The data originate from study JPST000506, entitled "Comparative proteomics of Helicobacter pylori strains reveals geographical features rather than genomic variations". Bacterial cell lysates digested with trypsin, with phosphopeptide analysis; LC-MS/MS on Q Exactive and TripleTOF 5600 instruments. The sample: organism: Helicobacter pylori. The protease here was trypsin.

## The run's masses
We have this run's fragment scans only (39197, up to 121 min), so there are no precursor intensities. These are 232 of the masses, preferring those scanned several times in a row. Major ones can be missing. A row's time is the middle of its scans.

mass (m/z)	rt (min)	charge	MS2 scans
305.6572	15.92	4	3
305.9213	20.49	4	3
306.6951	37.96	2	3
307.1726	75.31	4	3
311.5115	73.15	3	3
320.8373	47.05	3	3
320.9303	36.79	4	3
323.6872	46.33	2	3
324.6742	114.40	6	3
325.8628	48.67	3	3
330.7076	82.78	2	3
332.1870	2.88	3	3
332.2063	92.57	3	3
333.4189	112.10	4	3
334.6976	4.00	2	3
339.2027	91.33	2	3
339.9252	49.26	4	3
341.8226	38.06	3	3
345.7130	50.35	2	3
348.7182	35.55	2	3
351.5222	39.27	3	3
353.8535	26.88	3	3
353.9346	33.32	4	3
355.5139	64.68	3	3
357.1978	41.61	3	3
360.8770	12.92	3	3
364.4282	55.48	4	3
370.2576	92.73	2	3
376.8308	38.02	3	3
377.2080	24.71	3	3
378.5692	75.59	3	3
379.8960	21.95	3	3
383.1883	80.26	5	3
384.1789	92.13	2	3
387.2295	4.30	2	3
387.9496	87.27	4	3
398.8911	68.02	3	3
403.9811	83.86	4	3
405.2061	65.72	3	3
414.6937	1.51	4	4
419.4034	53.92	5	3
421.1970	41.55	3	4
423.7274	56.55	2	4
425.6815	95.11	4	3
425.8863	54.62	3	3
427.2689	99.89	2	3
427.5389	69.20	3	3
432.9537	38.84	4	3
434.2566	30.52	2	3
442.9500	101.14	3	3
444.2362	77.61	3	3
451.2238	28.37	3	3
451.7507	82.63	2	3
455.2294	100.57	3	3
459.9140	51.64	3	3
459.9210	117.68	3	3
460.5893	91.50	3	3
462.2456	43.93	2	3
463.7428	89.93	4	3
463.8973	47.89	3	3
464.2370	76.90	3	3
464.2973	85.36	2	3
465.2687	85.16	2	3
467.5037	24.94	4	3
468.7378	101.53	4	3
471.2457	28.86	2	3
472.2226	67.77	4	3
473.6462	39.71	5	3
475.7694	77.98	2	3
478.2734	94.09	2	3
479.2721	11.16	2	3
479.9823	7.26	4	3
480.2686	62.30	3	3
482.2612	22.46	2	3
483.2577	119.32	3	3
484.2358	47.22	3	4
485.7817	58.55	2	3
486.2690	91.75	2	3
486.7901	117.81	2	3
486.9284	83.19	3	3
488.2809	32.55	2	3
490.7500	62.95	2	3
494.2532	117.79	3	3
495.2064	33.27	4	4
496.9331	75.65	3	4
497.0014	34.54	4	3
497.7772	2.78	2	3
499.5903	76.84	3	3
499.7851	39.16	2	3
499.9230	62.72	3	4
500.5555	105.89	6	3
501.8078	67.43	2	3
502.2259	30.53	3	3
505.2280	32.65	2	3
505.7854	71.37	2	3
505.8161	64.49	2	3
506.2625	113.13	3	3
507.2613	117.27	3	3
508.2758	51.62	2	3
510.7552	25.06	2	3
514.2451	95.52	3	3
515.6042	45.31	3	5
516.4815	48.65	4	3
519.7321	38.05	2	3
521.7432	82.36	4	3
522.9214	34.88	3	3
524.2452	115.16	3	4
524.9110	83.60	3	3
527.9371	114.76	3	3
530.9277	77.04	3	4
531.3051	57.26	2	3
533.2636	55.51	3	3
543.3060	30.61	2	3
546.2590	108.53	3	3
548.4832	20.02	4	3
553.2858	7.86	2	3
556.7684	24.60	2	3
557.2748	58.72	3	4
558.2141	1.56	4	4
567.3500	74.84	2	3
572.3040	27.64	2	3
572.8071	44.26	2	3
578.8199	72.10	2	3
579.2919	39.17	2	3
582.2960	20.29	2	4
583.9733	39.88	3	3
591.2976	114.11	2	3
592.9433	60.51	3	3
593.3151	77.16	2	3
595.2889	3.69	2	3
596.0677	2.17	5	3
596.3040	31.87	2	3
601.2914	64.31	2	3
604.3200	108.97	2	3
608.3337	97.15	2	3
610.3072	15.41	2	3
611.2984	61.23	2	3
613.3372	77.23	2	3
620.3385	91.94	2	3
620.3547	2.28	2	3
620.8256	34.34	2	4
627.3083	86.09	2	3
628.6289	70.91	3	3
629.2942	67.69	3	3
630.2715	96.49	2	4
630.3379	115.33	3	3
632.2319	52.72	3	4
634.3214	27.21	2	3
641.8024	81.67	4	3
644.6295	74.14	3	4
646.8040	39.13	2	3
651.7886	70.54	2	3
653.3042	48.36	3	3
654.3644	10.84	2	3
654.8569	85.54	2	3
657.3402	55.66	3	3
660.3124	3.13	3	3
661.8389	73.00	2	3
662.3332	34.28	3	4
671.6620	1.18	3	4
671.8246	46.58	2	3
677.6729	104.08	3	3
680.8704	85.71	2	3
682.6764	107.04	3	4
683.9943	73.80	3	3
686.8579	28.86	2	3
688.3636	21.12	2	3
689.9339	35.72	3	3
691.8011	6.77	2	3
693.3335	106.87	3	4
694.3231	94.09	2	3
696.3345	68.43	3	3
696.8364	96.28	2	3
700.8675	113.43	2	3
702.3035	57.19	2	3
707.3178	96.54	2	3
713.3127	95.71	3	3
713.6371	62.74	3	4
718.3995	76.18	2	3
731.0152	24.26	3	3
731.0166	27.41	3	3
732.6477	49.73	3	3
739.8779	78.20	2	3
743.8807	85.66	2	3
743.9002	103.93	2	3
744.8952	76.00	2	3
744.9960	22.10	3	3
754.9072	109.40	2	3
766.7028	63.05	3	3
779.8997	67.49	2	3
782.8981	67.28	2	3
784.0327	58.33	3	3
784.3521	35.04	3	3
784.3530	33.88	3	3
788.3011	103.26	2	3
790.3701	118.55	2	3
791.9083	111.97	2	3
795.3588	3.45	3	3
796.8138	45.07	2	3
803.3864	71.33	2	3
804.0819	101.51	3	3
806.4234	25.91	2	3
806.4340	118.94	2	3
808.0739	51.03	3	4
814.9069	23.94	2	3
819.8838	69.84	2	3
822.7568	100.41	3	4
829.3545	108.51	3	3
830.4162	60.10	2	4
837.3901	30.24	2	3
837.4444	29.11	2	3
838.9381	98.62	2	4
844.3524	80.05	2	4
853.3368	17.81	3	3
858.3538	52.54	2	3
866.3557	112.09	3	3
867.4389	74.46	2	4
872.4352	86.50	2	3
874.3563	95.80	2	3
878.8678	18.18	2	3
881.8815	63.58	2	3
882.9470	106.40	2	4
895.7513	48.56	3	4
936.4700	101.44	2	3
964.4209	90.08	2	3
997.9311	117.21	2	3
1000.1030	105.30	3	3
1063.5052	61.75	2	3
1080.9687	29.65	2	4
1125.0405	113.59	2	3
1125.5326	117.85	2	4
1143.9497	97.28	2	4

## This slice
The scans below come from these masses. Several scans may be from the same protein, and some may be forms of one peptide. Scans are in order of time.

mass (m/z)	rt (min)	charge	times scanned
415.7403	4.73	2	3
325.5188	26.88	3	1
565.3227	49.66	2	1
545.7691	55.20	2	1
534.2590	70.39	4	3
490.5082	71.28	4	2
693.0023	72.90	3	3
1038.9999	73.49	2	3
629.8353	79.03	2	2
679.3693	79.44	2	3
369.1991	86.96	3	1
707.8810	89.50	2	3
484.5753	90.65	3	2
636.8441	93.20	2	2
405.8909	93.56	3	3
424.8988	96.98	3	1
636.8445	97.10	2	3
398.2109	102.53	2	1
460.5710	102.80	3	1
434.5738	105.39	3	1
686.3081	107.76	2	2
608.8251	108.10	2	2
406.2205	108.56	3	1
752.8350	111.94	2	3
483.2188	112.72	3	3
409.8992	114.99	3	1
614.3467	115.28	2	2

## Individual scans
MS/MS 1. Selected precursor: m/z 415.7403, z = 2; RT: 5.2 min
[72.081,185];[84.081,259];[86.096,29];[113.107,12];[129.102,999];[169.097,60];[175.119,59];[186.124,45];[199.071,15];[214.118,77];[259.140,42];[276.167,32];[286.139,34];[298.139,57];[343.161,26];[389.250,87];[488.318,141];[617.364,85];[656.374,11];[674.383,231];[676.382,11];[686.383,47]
Potential peptides: {"[+57.0215]-VGEVITR": "85%"}
Matched peaks:
175.119  y1+
276.167  y2+
389.250  y3+
488.318  y4+
617.364  y5+
674.383  y6+
214.118  b2+
343.161  b3+
259.140  y2-NH3+
129.102  a1+
186.124  a2+
286.139  internal GEV
72.081  imm(V)
86.096  imm(L/I)

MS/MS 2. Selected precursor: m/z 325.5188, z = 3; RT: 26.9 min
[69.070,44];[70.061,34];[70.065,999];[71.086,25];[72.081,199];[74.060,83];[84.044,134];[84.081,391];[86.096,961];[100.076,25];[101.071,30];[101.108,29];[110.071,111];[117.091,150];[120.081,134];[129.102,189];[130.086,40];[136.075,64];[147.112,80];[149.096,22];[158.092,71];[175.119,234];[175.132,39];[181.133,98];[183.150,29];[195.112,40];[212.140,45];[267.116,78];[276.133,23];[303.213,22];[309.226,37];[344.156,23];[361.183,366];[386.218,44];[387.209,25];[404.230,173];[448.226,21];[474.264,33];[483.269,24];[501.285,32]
Potential peptides: {"KFQPLGER": "95%"}
Matched peaks:
175.119  y1+
361.183  y3+
474.264  y4+
404.230  b3+
501.285  b4+
158.092  y1-NH3+
344.156  y3-NH3+
386.218  b3-H2O+
483.269  b4-H2O+
101.108  a1+
276.133  internal FQ
70.065  imm(P)
84.044  imm(E-H2O)
84.081  imm(K-NH3)
86.096  imm(L/I)
101.071  imm(Q)
120.081  imm(F)

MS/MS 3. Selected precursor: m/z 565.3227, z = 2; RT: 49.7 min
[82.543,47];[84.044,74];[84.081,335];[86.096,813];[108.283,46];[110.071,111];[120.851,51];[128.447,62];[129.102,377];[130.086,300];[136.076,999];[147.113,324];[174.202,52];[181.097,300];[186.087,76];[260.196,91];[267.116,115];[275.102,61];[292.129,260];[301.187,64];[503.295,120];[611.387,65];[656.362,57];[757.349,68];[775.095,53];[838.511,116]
Potential peptides: {"YQVQHTILK": "99%"}
Matched peaks:
147.113  y1+
260.196  y2+
611.387  y5+
838.511  y7+
292.129  b2+
757.349  b6+
129.102  y1-H2O+
130.086  y1-NH3+
275.102  b2-NH3+
84.044  imm(Q-NH3)
84.081  imm(K-NH3)
86.096  imm(L/I)
110.071  imm(H)
136.076  imm(Y)

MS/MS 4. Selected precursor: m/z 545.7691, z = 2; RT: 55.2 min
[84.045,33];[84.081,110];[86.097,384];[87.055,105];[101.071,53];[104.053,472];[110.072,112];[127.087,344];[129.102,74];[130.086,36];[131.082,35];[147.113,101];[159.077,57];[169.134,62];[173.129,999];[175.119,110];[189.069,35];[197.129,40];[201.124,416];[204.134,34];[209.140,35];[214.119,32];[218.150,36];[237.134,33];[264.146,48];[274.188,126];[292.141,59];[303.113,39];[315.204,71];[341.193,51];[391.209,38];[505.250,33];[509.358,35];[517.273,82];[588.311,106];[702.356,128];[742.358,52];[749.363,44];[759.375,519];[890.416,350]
Potential peptides: {"SLMGNANEVR": "99%"}
Matched peaks:
175.119  y1+
274.188  y2+
517.273  y4+
588.311  y5+
702.356  y6+
759.375  y7+
890.416  y8+
201.124  b2+
173.129  a2+
189.069  internal MG
303.113  internal MGN
84.045  imm(E-H2O)
86.097  imm(L/I)
87.055  imm(N)
104.053  imm(M)

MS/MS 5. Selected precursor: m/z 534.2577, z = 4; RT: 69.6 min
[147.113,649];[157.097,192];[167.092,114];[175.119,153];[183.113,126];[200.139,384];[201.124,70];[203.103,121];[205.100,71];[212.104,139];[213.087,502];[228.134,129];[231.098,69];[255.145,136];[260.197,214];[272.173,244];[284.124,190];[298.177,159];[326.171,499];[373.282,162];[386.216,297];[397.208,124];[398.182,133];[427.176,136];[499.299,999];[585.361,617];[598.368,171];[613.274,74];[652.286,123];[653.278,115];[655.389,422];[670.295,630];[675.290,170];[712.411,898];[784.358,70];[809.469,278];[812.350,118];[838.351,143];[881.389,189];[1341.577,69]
Potential peptides: {"[+57.0215]-TMHTFHTEGAGGGHAPDIIK": "30%", "TMH[+57.0215]TFHTEGAGGGHAPDIIK": "5%"}
The site of the modification is ambiguous.
Matched peaks for the first candidate:
147.113  y1+
260.197  y2+
373.282  y3+
585.361  y5+
427.176  b3+
675.290  b5+
812.350  b6+
1341.577  b13+
784.358  a6+
284.124  internal APD
326.171  internal PDI
397.208  internal APDI

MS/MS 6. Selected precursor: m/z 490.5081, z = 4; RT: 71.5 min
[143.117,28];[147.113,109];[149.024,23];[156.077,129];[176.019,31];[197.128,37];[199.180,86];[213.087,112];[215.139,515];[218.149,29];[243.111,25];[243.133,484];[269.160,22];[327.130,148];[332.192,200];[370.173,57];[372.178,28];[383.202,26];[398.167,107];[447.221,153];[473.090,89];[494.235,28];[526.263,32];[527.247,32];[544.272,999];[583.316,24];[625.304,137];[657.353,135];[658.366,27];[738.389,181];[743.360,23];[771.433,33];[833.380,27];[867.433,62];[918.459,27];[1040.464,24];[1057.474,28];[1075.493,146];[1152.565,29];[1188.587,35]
Potential peptides: {"LEEENKTSSGIIIPDNAK with an M+1 precursor": "99%"}
Matched peaks:
147.113  y1+
218.149  y2+
332.192  y3+
447.221  y4+
544.272  y5+
657.353  y6+
243.133  b2+
372.178  b3+
743.360  b6+
1075.493  b10+
1188.587  b11+
526.263  y5-H2O+
527.247  y5-NH3+
1057.474  b10-H2O+
215.139  a2+
213.087  internal PD
327.130  internal PDN
398.167  internal PDNA

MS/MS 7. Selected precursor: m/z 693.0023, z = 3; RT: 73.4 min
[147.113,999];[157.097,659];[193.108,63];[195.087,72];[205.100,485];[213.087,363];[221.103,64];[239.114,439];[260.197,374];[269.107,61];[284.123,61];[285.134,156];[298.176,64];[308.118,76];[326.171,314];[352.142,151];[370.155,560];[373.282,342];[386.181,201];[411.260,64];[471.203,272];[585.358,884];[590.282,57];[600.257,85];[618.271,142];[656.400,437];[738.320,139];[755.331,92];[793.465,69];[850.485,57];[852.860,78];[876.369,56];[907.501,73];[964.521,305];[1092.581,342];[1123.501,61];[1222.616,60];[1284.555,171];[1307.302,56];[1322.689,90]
Potential peptides: {"TMHTFHTEGAGGGHAPDIIK": "99%"}
Matched peaks:
147.113  y1+
260.197  y2+
373.282  y3+
585.358  y5+
656.400  y6+
793.465  y7+
850.485  y8+
907.501  y9+
964.521  y10+
1092.581  y12+
1322.689  y14+
370.155  b3+
471.203  b4+
618.271  b5+
755.331  b6+
1284.555  b13+
852.860  b17++
352.142  b3-H2O+
600.257  b5-H2O+
205.100  a2+
195.087  internal GH
213.087  internal PD
221.103  internal HT-H2O
239.114  internal HT
269.107  internal MH
284.123  internal APD
285.134  internal FH
326.171  internal PDI
386.181  internal HTF

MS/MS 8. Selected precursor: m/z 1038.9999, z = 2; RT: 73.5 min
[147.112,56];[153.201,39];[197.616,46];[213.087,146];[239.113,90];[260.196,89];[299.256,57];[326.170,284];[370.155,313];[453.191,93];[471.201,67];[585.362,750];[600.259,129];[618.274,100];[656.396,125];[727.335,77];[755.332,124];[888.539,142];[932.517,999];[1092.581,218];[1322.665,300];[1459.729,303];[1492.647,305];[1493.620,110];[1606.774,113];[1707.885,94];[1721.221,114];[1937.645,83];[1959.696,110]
The same neutral mass as scan 7, at another charge and at about the same time. Shared peaks include scan 7's b5+, b6+, y1+, y2+, y5+, y6+, y12+ and y14+.
Potential peptides: {"TMHTFHTEGAGGGHAPDIIK": "90%"}
Matched peaks:
147.112  y1+
260.196  y2+
585.362  y5+
656.396  y6+
1092.581  y12+
1322.665  y14+
1459.729  y15+
1606.774  y16+
370.155  b3+
471.201  b4+
618.274  b5+
755.332  b6+
1492.647  b15+
453.191  b4-H2O+
600.259  b5-H2O+
727.335  a6+
213.087  internal PD
239.113  internal HT
326.170  internal PDI

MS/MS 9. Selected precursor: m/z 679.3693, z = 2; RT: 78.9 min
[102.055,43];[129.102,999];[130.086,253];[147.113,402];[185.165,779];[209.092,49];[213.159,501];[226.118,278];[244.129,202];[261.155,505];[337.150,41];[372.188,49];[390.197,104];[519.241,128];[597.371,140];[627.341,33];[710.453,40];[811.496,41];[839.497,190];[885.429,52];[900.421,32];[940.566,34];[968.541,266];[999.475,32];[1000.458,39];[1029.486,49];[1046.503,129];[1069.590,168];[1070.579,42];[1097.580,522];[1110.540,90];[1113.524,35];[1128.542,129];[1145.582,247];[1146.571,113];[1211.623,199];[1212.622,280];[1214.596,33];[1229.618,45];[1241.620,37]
Potential peptides: {"VLVERLEEENK": "99%"}
Matched peaks:
147.113  y1+
261.155  y2+
390.197  y3+
519.241  y4+
1046.503  y8+
1145.582  y9+
213.159  b2+
597.371  b5+
710.453  b6+
839.497  b7+
968.541  b8+
1097.580  b9+
1211.623  b10+
129.102  y1-H2O+
130.086  y1-NH3+
244.129  y2-NH3+
372.188  y3-H2O+
1029.486  y8-NH3+
1128.542  y9-NH3+
185.165  a2+
1069.590  a9+
102.055  imm(E)
1212.622  b10+ isotope

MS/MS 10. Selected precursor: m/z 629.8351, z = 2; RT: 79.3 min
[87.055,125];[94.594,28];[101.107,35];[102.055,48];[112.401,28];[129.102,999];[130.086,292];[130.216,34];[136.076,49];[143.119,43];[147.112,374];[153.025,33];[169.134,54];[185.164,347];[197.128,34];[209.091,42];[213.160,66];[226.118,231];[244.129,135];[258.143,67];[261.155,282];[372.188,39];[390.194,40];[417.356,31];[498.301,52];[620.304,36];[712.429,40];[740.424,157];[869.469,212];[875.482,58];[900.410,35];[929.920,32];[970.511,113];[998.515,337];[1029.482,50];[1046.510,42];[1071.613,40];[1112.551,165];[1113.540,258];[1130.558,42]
Relative to scan 9, the neutral mass is about 99.07 Da lighter. The peaks in common include that scan's y1+, y2+, y3+ and y8+. Moved by the same mass: that scan's b5+ to 498.301 (b4+ here), b7+ to 740.424 (b6+ here), b8+ to 869.469 (b7+ here), b9+ to 998.515 (b8+ here), b10+ to 1112.551 (b9+ here).
Potential peptides: {"LVERLEEENK": "99%"}
Matched peaks:
147.112  y1+
261.155  y2+
390.194  y3+
1046.510  y8+
213.160  b2+
498.301  b4+
740.424  b6+
869.469  b7+
998.515  b8+
1112.551  b9+
129.102  y1-H2O+
130.086  y1-NH3+
244.129  y2-NH3+
372.188  y3-H2O+
1029.482  y8-NH3+
185.164  a2+
712.429  a6+
970.511  a8+
87.055  imm(N)
101.107  imm(K)
102.055  imm(E)

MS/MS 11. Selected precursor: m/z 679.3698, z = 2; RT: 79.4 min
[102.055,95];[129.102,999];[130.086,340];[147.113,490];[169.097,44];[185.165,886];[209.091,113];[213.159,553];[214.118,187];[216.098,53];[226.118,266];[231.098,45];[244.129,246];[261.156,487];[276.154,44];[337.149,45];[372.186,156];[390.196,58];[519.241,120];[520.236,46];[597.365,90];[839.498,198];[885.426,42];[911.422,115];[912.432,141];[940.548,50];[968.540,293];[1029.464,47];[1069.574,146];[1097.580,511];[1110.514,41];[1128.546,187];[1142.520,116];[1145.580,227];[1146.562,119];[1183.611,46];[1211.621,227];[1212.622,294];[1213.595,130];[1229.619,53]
Same precursor as scan 9. Recurring here: scan 9's b8+, b9+, b10+, y1+, y2+, y3+, y4+ and y9+.
Potential peptides: {"VLVERLEEENK": "99%"}
Matched peaks:
147.113  y1+
261.156  y2+
390.196  y3+
519.241  y4+
1145.580  y9+
213.159  b2+
597.365  b5+
839.498  b7+
968.540  b8+
1097.580  b9+
1211.621  b10+
129.102  y1-H2O+
130.086  y1-NH3+
244.129  y2-NH3+
372.186  y3-H2O+
1128.546  y9-NH3+
185.165  a2+
940.548  a8+
102.055  imm(E)
1212.622  b10+ isotope

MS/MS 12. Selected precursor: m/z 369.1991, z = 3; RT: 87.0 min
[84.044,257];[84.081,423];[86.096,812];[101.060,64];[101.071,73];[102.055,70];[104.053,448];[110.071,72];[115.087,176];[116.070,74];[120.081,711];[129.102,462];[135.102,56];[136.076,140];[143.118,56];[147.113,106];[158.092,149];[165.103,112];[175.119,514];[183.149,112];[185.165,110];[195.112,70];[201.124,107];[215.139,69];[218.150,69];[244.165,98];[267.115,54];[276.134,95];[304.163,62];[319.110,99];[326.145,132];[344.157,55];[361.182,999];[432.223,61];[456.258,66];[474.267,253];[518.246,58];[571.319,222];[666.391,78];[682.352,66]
Relative to scan 2, this peptide measures about 131.04 Da heavier. Recurring here: that scan's y1+, y3+ and y4+.
Potential peptides: {"MKFQPLGER": "98%"}
Matched peaks:
175.119  y1+
304.163  y2+
361.182  y3+
474.267  y4+
571.319  y5+
158.092  y1-NH3+
344.157  y3-NH3+
456.258  y4-H2O+
682.352  y6-NH3+
518.246  b4-NH3+
276.134  internal FQ
84.044  imm(E-H2O)
84.081  imm(K-NH3)
86.096  imm(L/I)
101.071  imm(Q)
102.055  imm(E)
104.053  imm(M)
120.081  imm(F)

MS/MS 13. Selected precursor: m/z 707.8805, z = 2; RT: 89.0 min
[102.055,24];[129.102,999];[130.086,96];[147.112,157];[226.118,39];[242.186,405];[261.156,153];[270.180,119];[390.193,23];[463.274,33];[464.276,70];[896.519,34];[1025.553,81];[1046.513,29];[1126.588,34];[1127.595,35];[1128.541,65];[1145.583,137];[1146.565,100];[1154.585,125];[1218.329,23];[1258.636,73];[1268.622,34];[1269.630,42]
Compared with scan 11, the neutral mass is about 57.02 Da heavier. Shared peaks include that scan's y1+, y2+, y3+ and y9+. Shifted by that mass: that scan's b2+ to 270.180, b7+ to 896.519, b8+ to 1025.553, b9+ to 1154.585.
Potential peptides: {"[+57.0215]-VLVERLEEENK": "70%"}
Matched peaks:
147.112  y1+
261.156  y2+
390.193  y3+
1046.513  y8+
1145.583  y9+
270.180  b2+
896.519  b7+
1025.553  b8+
1154.585  b9+
130.086  y1-NH3+
1128.541  y9-NH3+
129.102  a1+
242.186  a2+
102.055  imm(E)

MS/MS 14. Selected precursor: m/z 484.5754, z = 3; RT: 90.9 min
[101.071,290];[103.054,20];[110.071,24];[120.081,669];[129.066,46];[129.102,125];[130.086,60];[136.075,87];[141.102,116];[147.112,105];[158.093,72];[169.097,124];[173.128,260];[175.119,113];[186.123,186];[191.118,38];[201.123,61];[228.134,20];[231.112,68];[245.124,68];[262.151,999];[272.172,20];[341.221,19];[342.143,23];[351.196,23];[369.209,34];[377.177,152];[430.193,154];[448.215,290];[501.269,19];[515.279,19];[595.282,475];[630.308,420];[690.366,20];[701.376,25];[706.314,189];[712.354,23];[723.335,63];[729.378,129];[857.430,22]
Potential peptides: {"SIK[+57.0215]EDVQFADSR": "30%", "[+57.0215]-SIKEDVQFADSR": "25%", "SIKE[+57.0215]DVQFADSR": "20%"}
The site of the modification is ambiguous.
Matched peaks for the first candidate:
175.119  y1+
262.151  y2+
377.177  y3+
448.215  y4+
595.282  y5+
723.335  y6+
201.123  b2+
515.279  b4+
630.308  b5+
729.378  b6+
857.430  b7+
158.093  y1-NH3+
245.124  y2-NH3+
706.314  y6-NH3+
369.209  b3-NH3+
712.354  b6-NH3+
173.128  a2+
228.134  internal VQ
430.193  internal K[+57.0215]ED
101.071  imm(Q)
120.081  imm(F)

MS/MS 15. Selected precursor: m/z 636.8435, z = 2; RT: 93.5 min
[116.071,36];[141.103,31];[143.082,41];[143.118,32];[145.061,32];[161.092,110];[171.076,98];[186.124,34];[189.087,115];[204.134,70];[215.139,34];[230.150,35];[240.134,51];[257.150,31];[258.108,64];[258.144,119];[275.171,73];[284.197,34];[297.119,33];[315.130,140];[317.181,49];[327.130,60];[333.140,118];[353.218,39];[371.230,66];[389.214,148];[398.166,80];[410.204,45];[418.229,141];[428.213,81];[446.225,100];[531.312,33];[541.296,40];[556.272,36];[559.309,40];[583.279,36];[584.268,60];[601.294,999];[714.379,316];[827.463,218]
Potential peptides: no confident match

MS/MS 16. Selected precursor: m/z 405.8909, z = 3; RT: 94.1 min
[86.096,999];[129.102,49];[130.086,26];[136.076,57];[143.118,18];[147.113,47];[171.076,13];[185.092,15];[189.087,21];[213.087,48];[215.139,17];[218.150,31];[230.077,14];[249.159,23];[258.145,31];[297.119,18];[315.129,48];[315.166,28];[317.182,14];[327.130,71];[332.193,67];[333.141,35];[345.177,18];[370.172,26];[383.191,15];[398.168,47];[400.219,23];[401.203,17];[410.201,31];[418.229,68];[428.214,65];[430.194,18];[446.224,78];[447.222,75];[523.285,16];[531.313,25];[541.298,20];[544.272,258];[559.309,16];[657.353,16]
Potential peptides: {"TSSGIIIPDNAK": "99%"}
Matched peaks:
147.113  y1+
218.150  y2+
332.193  y3+
447.222  y4+
544.272  y5+
657.353  y6+
189.087  b2+
333.141  b4+
446.224  b5+
559.309  b6+
129.102  y1-H2O+
130.086  y1-NH3+
315.166  y3-NH3+
430.194  y4-NH3+
171.076  b2-H2O+
315.129  b4-H2O+
428.214  b5-H2O+
541.298  b6-H2O+
418.229  a5+
531.313  a6+
400.219  precursor-NH3+++
185.092  internal PD-CO
213.087  internal PD
230.077  internal DN
258.145  internal SGI
327.130  internal PDN
345.177  internal SSGI
398.168  internal PDNA
86.096  imm(L/I)

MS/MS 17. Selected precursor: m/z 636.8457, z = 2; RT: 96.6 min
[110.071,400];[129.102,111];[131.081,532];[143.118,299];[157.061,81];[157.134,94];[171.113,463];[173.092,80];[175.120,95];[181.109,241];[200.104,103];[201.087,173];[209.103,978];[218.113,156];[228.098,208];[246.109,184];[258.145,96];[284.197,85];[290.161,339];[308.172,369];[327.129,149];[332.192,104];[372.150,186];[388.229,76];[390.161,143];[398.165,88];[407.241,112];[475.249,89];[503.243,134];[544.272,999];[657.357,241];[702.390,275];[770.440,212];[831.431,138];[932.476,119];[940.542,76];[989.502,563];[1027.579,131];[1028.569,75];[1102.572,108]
Compared with scan 16, this peptide measures about 57.03 Da heavier. Recurring here: that scan's y3+, y5+ and y6+. Shifted by that mass: scan 16's b2+ to 246.109, b4+ to 390.161, b5+ to 503.243.
Potential peptides: {"[+57.0215]-TSSGIIIPDNAK": "70%"}
Matched peaks:
332.192  y3+
544.272  y5+
657.357  y6+
770.440  y7+
940.542  y9+
1027.579  y10+
246.109  b2+
390.161  b4+
503.243  b5+
129.102  y1-H2O+
228.098  b2-H2O+
372.150  b4-H2O+
131.081  a1+
218.113  a2+
475.249  a5+
258.145  internal SGI
284.197  internal GII
327.129  internal PDN
398.165  internal PDNA

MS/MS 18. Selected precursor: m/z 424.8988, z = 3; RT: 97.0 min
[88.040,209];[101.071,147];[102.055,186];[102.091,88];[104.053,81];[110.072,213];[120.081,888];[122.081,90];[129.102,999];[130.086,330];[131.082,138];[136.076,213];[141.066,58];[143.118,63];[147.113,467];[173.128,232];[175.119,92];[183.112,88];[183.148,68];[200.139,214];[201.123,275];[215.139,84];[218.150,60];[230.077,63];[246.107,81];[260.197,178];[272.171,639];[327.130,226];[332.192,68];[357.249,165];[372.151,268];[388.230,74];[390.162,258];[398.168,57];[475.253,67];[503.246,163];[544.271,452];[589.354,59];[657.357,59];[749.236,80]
Against scan 16, the neutral mass is about 57.02 Da heavier. Recurring here: scan 16's y1+, y2+, y3+, y5+ and y6+. Shifted by that mass: scan 16's b2+ to 246.107, b4+ to 390.162, b5+ to 503.246.
Potential peptides: {"[+57.0215]-TSSGIIIPDNAK": "75%"}
Matched peaks:
147.113  y1+
218.150  y2+
332.192  y3+
544.271  y5+
657.357  y6+
246.107  b2+
390.162  b4+
503.246  b5+
129.102  y1-H2O+
130.086  y1-NH3+
200.139  y2-H2O+
201.123  y2-NH3+
372.151  b4-H2O+
131.082  a1+
475.253  a5+
327.130  internal PDN
398.168  internal PDNA
88.040  imm(D)

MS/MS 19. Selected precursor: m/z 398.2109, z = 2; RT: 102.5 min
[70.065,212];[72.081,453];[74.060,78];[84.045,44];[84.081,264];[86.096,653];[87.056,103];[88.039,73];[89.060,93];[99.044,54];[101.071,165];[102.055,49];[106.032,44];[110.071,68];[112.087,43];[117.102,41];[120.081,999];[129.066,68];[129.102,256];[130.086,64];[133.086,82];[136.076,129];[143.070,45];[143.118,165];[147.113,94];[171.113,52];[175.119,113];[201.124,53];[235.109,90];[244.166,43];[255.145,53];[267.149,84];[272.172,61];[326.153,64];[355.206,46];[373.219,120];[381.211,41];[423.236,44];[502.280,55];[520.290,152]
Potential peptides: {"GAFFTPR": "99%"}
Matched peaks:
175.119  y1+
272.172  y2+
373.219  y3+
520.290  y4+
129.066  b2+
255.145  y2-NH3+
355.206  y3-H2O+
502.280  y4-H2O+
101.071  a2+
70.065  imm(P)
74.060  imm(T)
112.087  imm(R-NH3)
120.081  imm(F)

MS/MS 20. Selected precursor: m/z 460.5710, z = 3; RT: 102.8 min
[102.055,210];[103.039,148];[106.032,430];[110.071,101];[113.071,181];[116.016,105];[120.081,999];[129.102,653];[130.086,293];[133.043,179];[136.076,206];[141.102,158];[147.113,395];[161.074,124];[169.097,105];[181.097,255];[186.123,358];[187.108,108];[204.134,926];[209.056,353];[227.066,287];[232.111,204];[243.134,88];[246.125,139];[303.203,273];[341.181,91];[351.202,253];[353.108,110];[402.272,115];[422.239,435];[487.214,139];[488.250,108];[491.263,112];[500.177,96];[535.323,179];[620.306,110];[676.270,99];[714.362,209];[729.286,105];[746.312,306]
Potential peptides: {"[+57.0215]-C[+57.0215]VKEGDVIAFGK": "40%", "C[+57.0215]VK[+57.0215]EGDVIAFGK": "15%", "C[+57.0215]VKE[+57.0215]GDVIAFGK": "10%", "C[+57.0215]VKEGD[+57.0215]VIAFGK": "10%"}
The site of the modification is ambiguous.
Matched peaks for the first candidate:
147.113  y1+
204.134  y2+
351.202  y3+
422.239  y4+
535.323  y5+
746.312  b6+
129.102  y1-H2O+
130.086  y1-NH3+
186.123  y2-H2O+
187.108  y2-NH3+
729.286  b6-NH3+
102.055  imm(E)
120.081  imm(F)
133.043  imm(C(cam))

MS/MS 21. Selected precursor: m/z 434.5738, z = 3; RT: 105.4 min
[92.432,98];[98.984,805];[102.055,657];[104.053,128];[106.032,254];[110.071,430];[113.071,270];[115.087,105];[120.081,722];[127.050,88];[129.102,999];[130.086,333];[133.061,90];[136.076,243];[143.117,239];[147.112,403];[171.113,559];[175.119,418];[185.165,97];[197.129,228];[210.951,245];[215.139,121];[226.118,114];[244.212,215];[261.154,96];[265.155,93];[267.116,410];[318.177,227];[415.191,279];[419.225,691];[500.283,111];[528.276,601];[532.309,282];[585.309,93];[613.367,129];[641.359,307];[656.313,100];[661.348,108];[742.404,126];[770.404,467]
Potential peptides: {"ERELLEITGNK": "99%"}
Matched peaks:
147.112  y1+
261.154  y2+
318.177  y3+
419.225  y4+
532.309  y5+
661.348  y6+
415.191  b3+
528.276  b4+
641.359  b5+
770.404  b6+
129.102  y1-H2O+
130.086  y1-NH3+
102.055  a1+
500.283  a4+
613.367  a5+
742.404  a6+

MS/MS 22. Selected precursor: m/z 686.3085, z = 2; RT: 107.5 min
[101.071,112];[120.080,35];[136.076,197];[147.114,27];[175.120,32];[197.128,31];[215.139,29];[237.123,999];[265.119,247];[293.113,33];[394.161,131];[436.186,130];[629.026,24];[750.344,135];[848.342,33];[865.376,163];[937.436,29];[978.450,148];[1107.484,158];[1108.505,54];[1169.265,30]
Potential peptides: {"TYEIDSNLC[+57.0215]EK": "99%"}
Matched peaks:
147.114  y1+
436.186  y3+
750.344  y6+
865.376  y7+
978.450  y8+
1107.484  y9+
265.119  b2+
394.161  b3+
848.342  y7-NH3+
237.123  a2+
293.113  internal YE
136.076  imm(Y)

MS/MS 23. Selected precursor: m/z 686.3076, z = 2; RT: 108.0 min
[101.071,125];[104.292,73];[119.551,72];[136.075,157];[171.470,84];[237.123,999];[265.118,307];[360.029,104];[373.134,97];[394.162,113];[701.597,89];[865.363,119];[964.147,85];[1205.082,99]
The same precursor as scan 22. The peaks in common include scan 22's b2+, b3+ and y7+.
Potential peptides: {"TYEIDSNLC[+57.0215]EK": "90%"}
Matched peaks:
865.363  y7+
265.118  b2+
394.162  b3+
237.123  a2+
136.075  imm(Y)

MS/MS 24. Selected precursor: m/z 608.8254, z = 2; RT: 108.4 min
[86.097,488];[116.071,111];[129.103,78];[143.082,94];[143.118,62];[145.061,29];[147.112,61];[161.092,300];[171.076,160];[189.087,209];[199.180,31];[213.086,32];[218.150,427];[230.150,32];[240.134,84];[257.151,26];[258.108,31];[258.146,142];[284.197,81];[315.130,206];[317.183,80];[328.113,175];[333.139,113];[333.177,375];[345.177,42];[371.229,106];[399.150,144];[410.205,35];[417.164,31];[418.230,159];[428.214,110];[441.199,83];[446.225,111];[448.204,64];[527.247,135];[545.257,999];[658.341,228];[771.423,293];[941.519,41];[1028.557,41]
Compared with scan 16, the neutral mass is about 0.99 Da heavier. Recurring here: scan 16's b2+, b4+, b5+, y1+ and y2+. Shifted by that mass: scan 16's y3+ to 333.177, y4+ to 448.204, y5+ to 545.257, y6+ to 658.341.
Potential peptides: {"TSSGIIIPDN[+0.9840]AK": "99%"}
Matched peaks:
147.112  y1+
218.150  y2+
333.177  y3+
448.204  y4+
545.257  y5+
658.341  y6+
771.423  y7+
1028.557  y10+
189.087  b2+
333.139  b4+
446.225  b5+
129.103  y1-H2O+
527.247  y5-H2O+
171.076  b2-H2O+
258.108  b3-H2O+
315.130  b4-H2O+
428.214  b5-H2O+
161.092  a2+
418.230  a5+
145.061  internal SG
213.086  internal PD
240.134  internal SGI-H2O
258.146  internal SGI
284.197  internal GII
328.113  internal PDN[+0.9840]
345.177  internal SSGI
371.229  internal SGII
399.150  internal PDN[+0.9840]A
441.199  internal IPDN[+0.9840]
86.097  imm(L/I)

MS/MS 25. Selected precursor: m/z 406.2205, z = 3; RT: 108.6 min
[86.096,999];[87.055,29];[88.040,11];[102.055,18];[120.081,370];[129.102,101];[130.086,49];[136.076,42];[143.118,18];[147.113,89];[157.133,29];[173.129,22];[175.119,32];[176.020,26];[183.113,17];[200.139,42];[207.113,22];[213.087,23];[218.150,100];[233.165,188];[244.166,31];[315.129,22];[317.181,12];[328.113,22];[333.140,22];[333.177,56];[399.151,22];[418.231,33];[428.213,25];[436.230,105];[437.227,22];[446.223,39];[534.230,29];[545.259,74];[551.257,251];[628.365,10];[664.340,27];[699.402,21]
Same neutral mass as scan 24, in a different charge state and at about the same time. The peaks in common include that scan's b4+, b5+, y1+, y2+, y3+ and y5+.
Potential peptides: {"TSSGIIIPDN[+0.9840]AK": "99%"}
Matched peaks:
147.113  y1+
218.150  y2+
333.177  y3+
545.259  y5+
333.140  b4+
446.223  b5+
129.102  y1-H2O+
130.086  y1-NH3+
200.139  y2-H2O+
315.129  b4-H2O+
428.213  b5-H2O+
418.231  a5+
213.087  internal PD
328.113  internal PDN[+0.9840]
399.151  internal PDN[+0.9840]A
86.096  imm(L/I)
88.040  imm(D)

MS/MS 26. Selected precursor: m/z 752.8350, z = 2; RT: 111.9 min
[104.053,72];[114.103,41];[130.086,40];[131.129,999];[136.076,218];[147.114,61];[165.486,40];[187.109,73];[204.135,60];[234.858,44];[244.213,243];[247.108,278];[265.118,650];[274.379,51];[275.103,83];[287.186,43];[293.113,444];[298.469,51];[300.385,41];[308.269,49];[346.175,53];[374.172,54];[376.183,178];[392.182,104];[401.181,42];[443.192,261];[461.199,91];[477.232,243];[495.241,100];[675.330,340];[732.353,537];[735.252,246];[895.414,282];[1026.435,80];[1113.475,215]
Potential peptides: {"EYVSMYGPTTGD[+57.0215]K": "55%", "EYVSMYGPTTGDK[+57.0215]": "15%"}
The site of the modification is ambiguous.
Matched peaks for the first candidate:
147.114  y1+
376.183  y3+
477.232  y4+
675.330  y6+
732.353  y7+
895.414  y8+
293.113  b2+
392.182  b3+
130.086  y1-NH3+
275.103  b2-H2O+
374.172  b3-H2O+
461.199  b4-H2O+
265.118  a2+
187.109  internal VS
104.053  imm(M)
136.076  imm(Y)

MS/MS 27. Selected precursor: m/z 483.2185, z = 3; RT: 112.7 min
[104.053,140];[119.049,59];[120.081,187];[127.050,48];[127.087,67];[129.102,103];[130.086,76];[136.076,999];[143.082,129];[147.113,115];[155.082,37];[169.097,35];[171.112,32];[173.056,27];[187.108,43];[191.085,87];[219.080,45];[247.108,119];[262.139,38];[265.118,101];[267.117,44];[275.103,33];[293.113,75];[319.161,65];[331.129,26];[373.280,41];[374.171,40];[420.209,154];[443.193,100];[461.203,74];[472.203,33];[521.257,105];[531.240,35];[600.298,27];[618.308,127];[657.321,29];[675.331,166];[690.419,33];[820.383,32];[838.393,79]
Potential peptides: {"EYVSMYGPTTGDK": "99%"}
Matched peaks:
147.113  y1+
262.139  y2+
319.161  y3+
420.209  y4+
521.257  y5+
618.308  y6+
675.331  y7+
838.393  y8+
293.113  b2+
129.102  y1-H2O+
130.086  y1-NH3+
600.298  y6-H2O+
657.321  y7-H2O+
820.383  y8-H2O+
275.103  b2-H2O+
374.171  b3-H2O+
461.203  b4-H2O+
265.118  a2+
127.087  internal GP-CO
155.082  internal GP
169.097  internal VS-H2O
173.056  internal GD
187.108  internal VS
191.085  internal SM-CO
219.080  internal SM
472.203  internal PTTGD
104.053  imm(M)
136.076  imm(Y)

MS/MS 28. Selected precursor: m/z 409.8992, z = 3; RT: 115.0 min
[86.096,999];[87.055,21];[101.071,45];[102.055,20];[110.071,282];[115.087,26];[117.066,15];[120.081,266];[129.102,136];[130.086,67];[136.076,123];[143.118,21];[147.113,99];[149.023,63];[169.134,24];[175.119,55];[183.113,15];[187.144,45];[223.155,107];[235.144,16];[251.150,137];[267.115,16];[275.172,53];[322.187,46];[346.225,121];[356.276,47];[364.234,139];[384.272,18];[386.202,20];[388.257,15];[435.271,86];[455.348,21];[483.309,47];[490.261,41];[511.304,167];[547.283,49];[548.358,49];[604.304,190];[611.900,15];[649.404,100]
Potential peptides: {"HILFLGGSQGAK": "99%"}
Matched peaks:
147.113  y1+
275.172  y3+
490.261  y5+
547.283  y6+
604.304  y7+
251.150  b2+
364.234  b3+
511.304  b4+
129.102  y1-H2O+
130.086  y1-NH3+
386.202  y4-NH3+
346.225  b3-H2O+
223.155  a2+
483.309  a4+
86.096  imm(L/I)
101.071  imm(Q)
110.071  imm(H)
120.081  imm(F)

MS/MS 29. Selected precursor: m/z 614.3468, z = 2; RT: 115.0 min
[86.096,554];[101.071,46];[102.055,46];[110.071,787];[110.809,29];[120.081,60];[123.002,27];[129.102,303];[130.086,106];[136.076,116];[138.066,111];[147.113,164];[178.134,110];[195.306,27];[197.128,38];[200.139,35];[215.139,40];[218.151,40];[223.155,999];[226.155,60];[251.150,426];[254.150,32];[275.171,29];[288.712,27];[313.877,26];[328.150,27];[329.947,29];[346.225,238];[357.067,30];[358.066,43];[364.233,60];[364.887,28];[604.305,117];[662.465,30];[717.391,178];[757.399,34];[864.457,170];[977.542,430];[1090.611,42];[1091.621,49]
The same neutral mass as scan 28, in a different charge state and at about the same time. The peaks in common include scan 28's b2+, b3+, y1+, y3+ and y7+.
Potential peptides: {"HILFLGGSQGAK": "99%"}
Matched peaks:
147.113  y1+
218.151  y2+
275.171  y3+
604.305  y7+
717.391  y8+
864.457  y9+
977.542  y10+
251.150  b2+
364.233  b3+
129.102  y1-H2O+
130.086  y1-NH3+
200.139  y2-H2O+
346.225  b3-H2O+
223.155  a2+
86.096  imm(L/I)
101.071  imm(Q)
110.071  imm(H)
120.081  imm(F)

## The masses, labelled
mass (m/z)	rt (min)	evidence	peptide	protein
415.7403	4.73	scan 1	[+57.0215]-VGEVITR	ureB
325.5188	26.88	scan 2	KFQPLGER	groES
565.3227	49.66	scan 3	YQVQHTILK	Uncharacterized protein (A0A1A9H8Q0)
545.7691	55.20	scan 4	SLMGNANEVR	Cag pathogenicity island protein (Q75XQ3)
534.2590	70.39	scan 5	[+57.0215]-TMHTFHTEGAGGGHAPDIIK (only a guess)	ureB, if the peptide is right
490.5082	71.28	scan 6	LEEENKTSSGIIIPDNAK with an M+1 precursor	groES
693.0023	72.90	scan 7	TMHTFHTEGAGGGHAPDIIK	ureB
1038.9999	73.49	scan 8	TMHTFHTEGAGGGHAPDIIK	ureB
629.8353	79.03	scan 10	LVERLEEENK	groES
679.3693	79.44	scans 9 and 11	VLVERLEEENK	groES
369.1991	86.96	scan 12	MKFQPLGER	groES
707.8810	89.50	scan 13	[+57.0215]-VLVERLEEENK (uncertain)	groES, if the peptide is right
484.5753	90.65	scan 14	SIK[+57.0215]EDVQFADSR (only a guess)	ureB, if the peptide is right
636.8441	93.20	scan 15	not assigned	-
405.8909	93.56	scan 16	TSSGIIIPDNAK	groES
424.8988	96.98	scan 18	[+57.0215]-TSSGIIIPDNAK (uncertain)	groES, if the peptide is right
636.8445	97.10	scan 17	[+57.0215]-TSSGIIIPDNAK (uncertain)	groES, if the peptide is right
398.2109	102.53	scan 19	GAFFTPR	a variant or close relative of Putative CagY like protein (A0A238GWA0)
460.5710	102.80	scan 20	[+57.0215]-C[+57.0215]VKEGDVIAFGK (only a guess)	groES, if the peptide is right
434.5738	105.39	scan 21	ERELLEITGNK	lptA
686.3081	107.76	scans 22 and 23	TYEIDSNLC[+57.0215]EK	rsmA
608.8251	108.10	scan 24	TSSGIIIPDN[+0.9840]AK	groES
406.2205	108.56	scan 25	TSSGIIIPDN[+0.9840]AK	groES
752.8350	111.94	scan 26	EYVSMYGPTTGD[+57.0215]K (uncertain)	ureB, if the peptide is right
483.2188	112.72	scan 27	EYVSMYGPTTGDK	ureB
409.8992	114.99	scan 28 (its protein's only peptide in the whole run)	HILFLGGSQGAK	murG (rests on one peptide)
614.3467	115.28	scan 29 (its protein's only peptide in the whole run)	HILFLGGSQGAK	murG (rests on one peptide)

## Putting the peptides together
- Scans 1, 7, 8 and 27: 3 peptides of Urease subunit beta (ureB, P69996). These scans cover residues 8-20, 269-288 and 369-375 of its 569 residues. Scans 5, 14 and 26 may belong here too.
- Scans 2, 6, 9, 10, 11, 12, 16, 24 and 25: 6 peptides of Co-chaperonin GroES (groES, P0A0R3). These scans cover residues 1-32 of its 118 residues. Scans 13, 17, 18 and 20 may belong here too.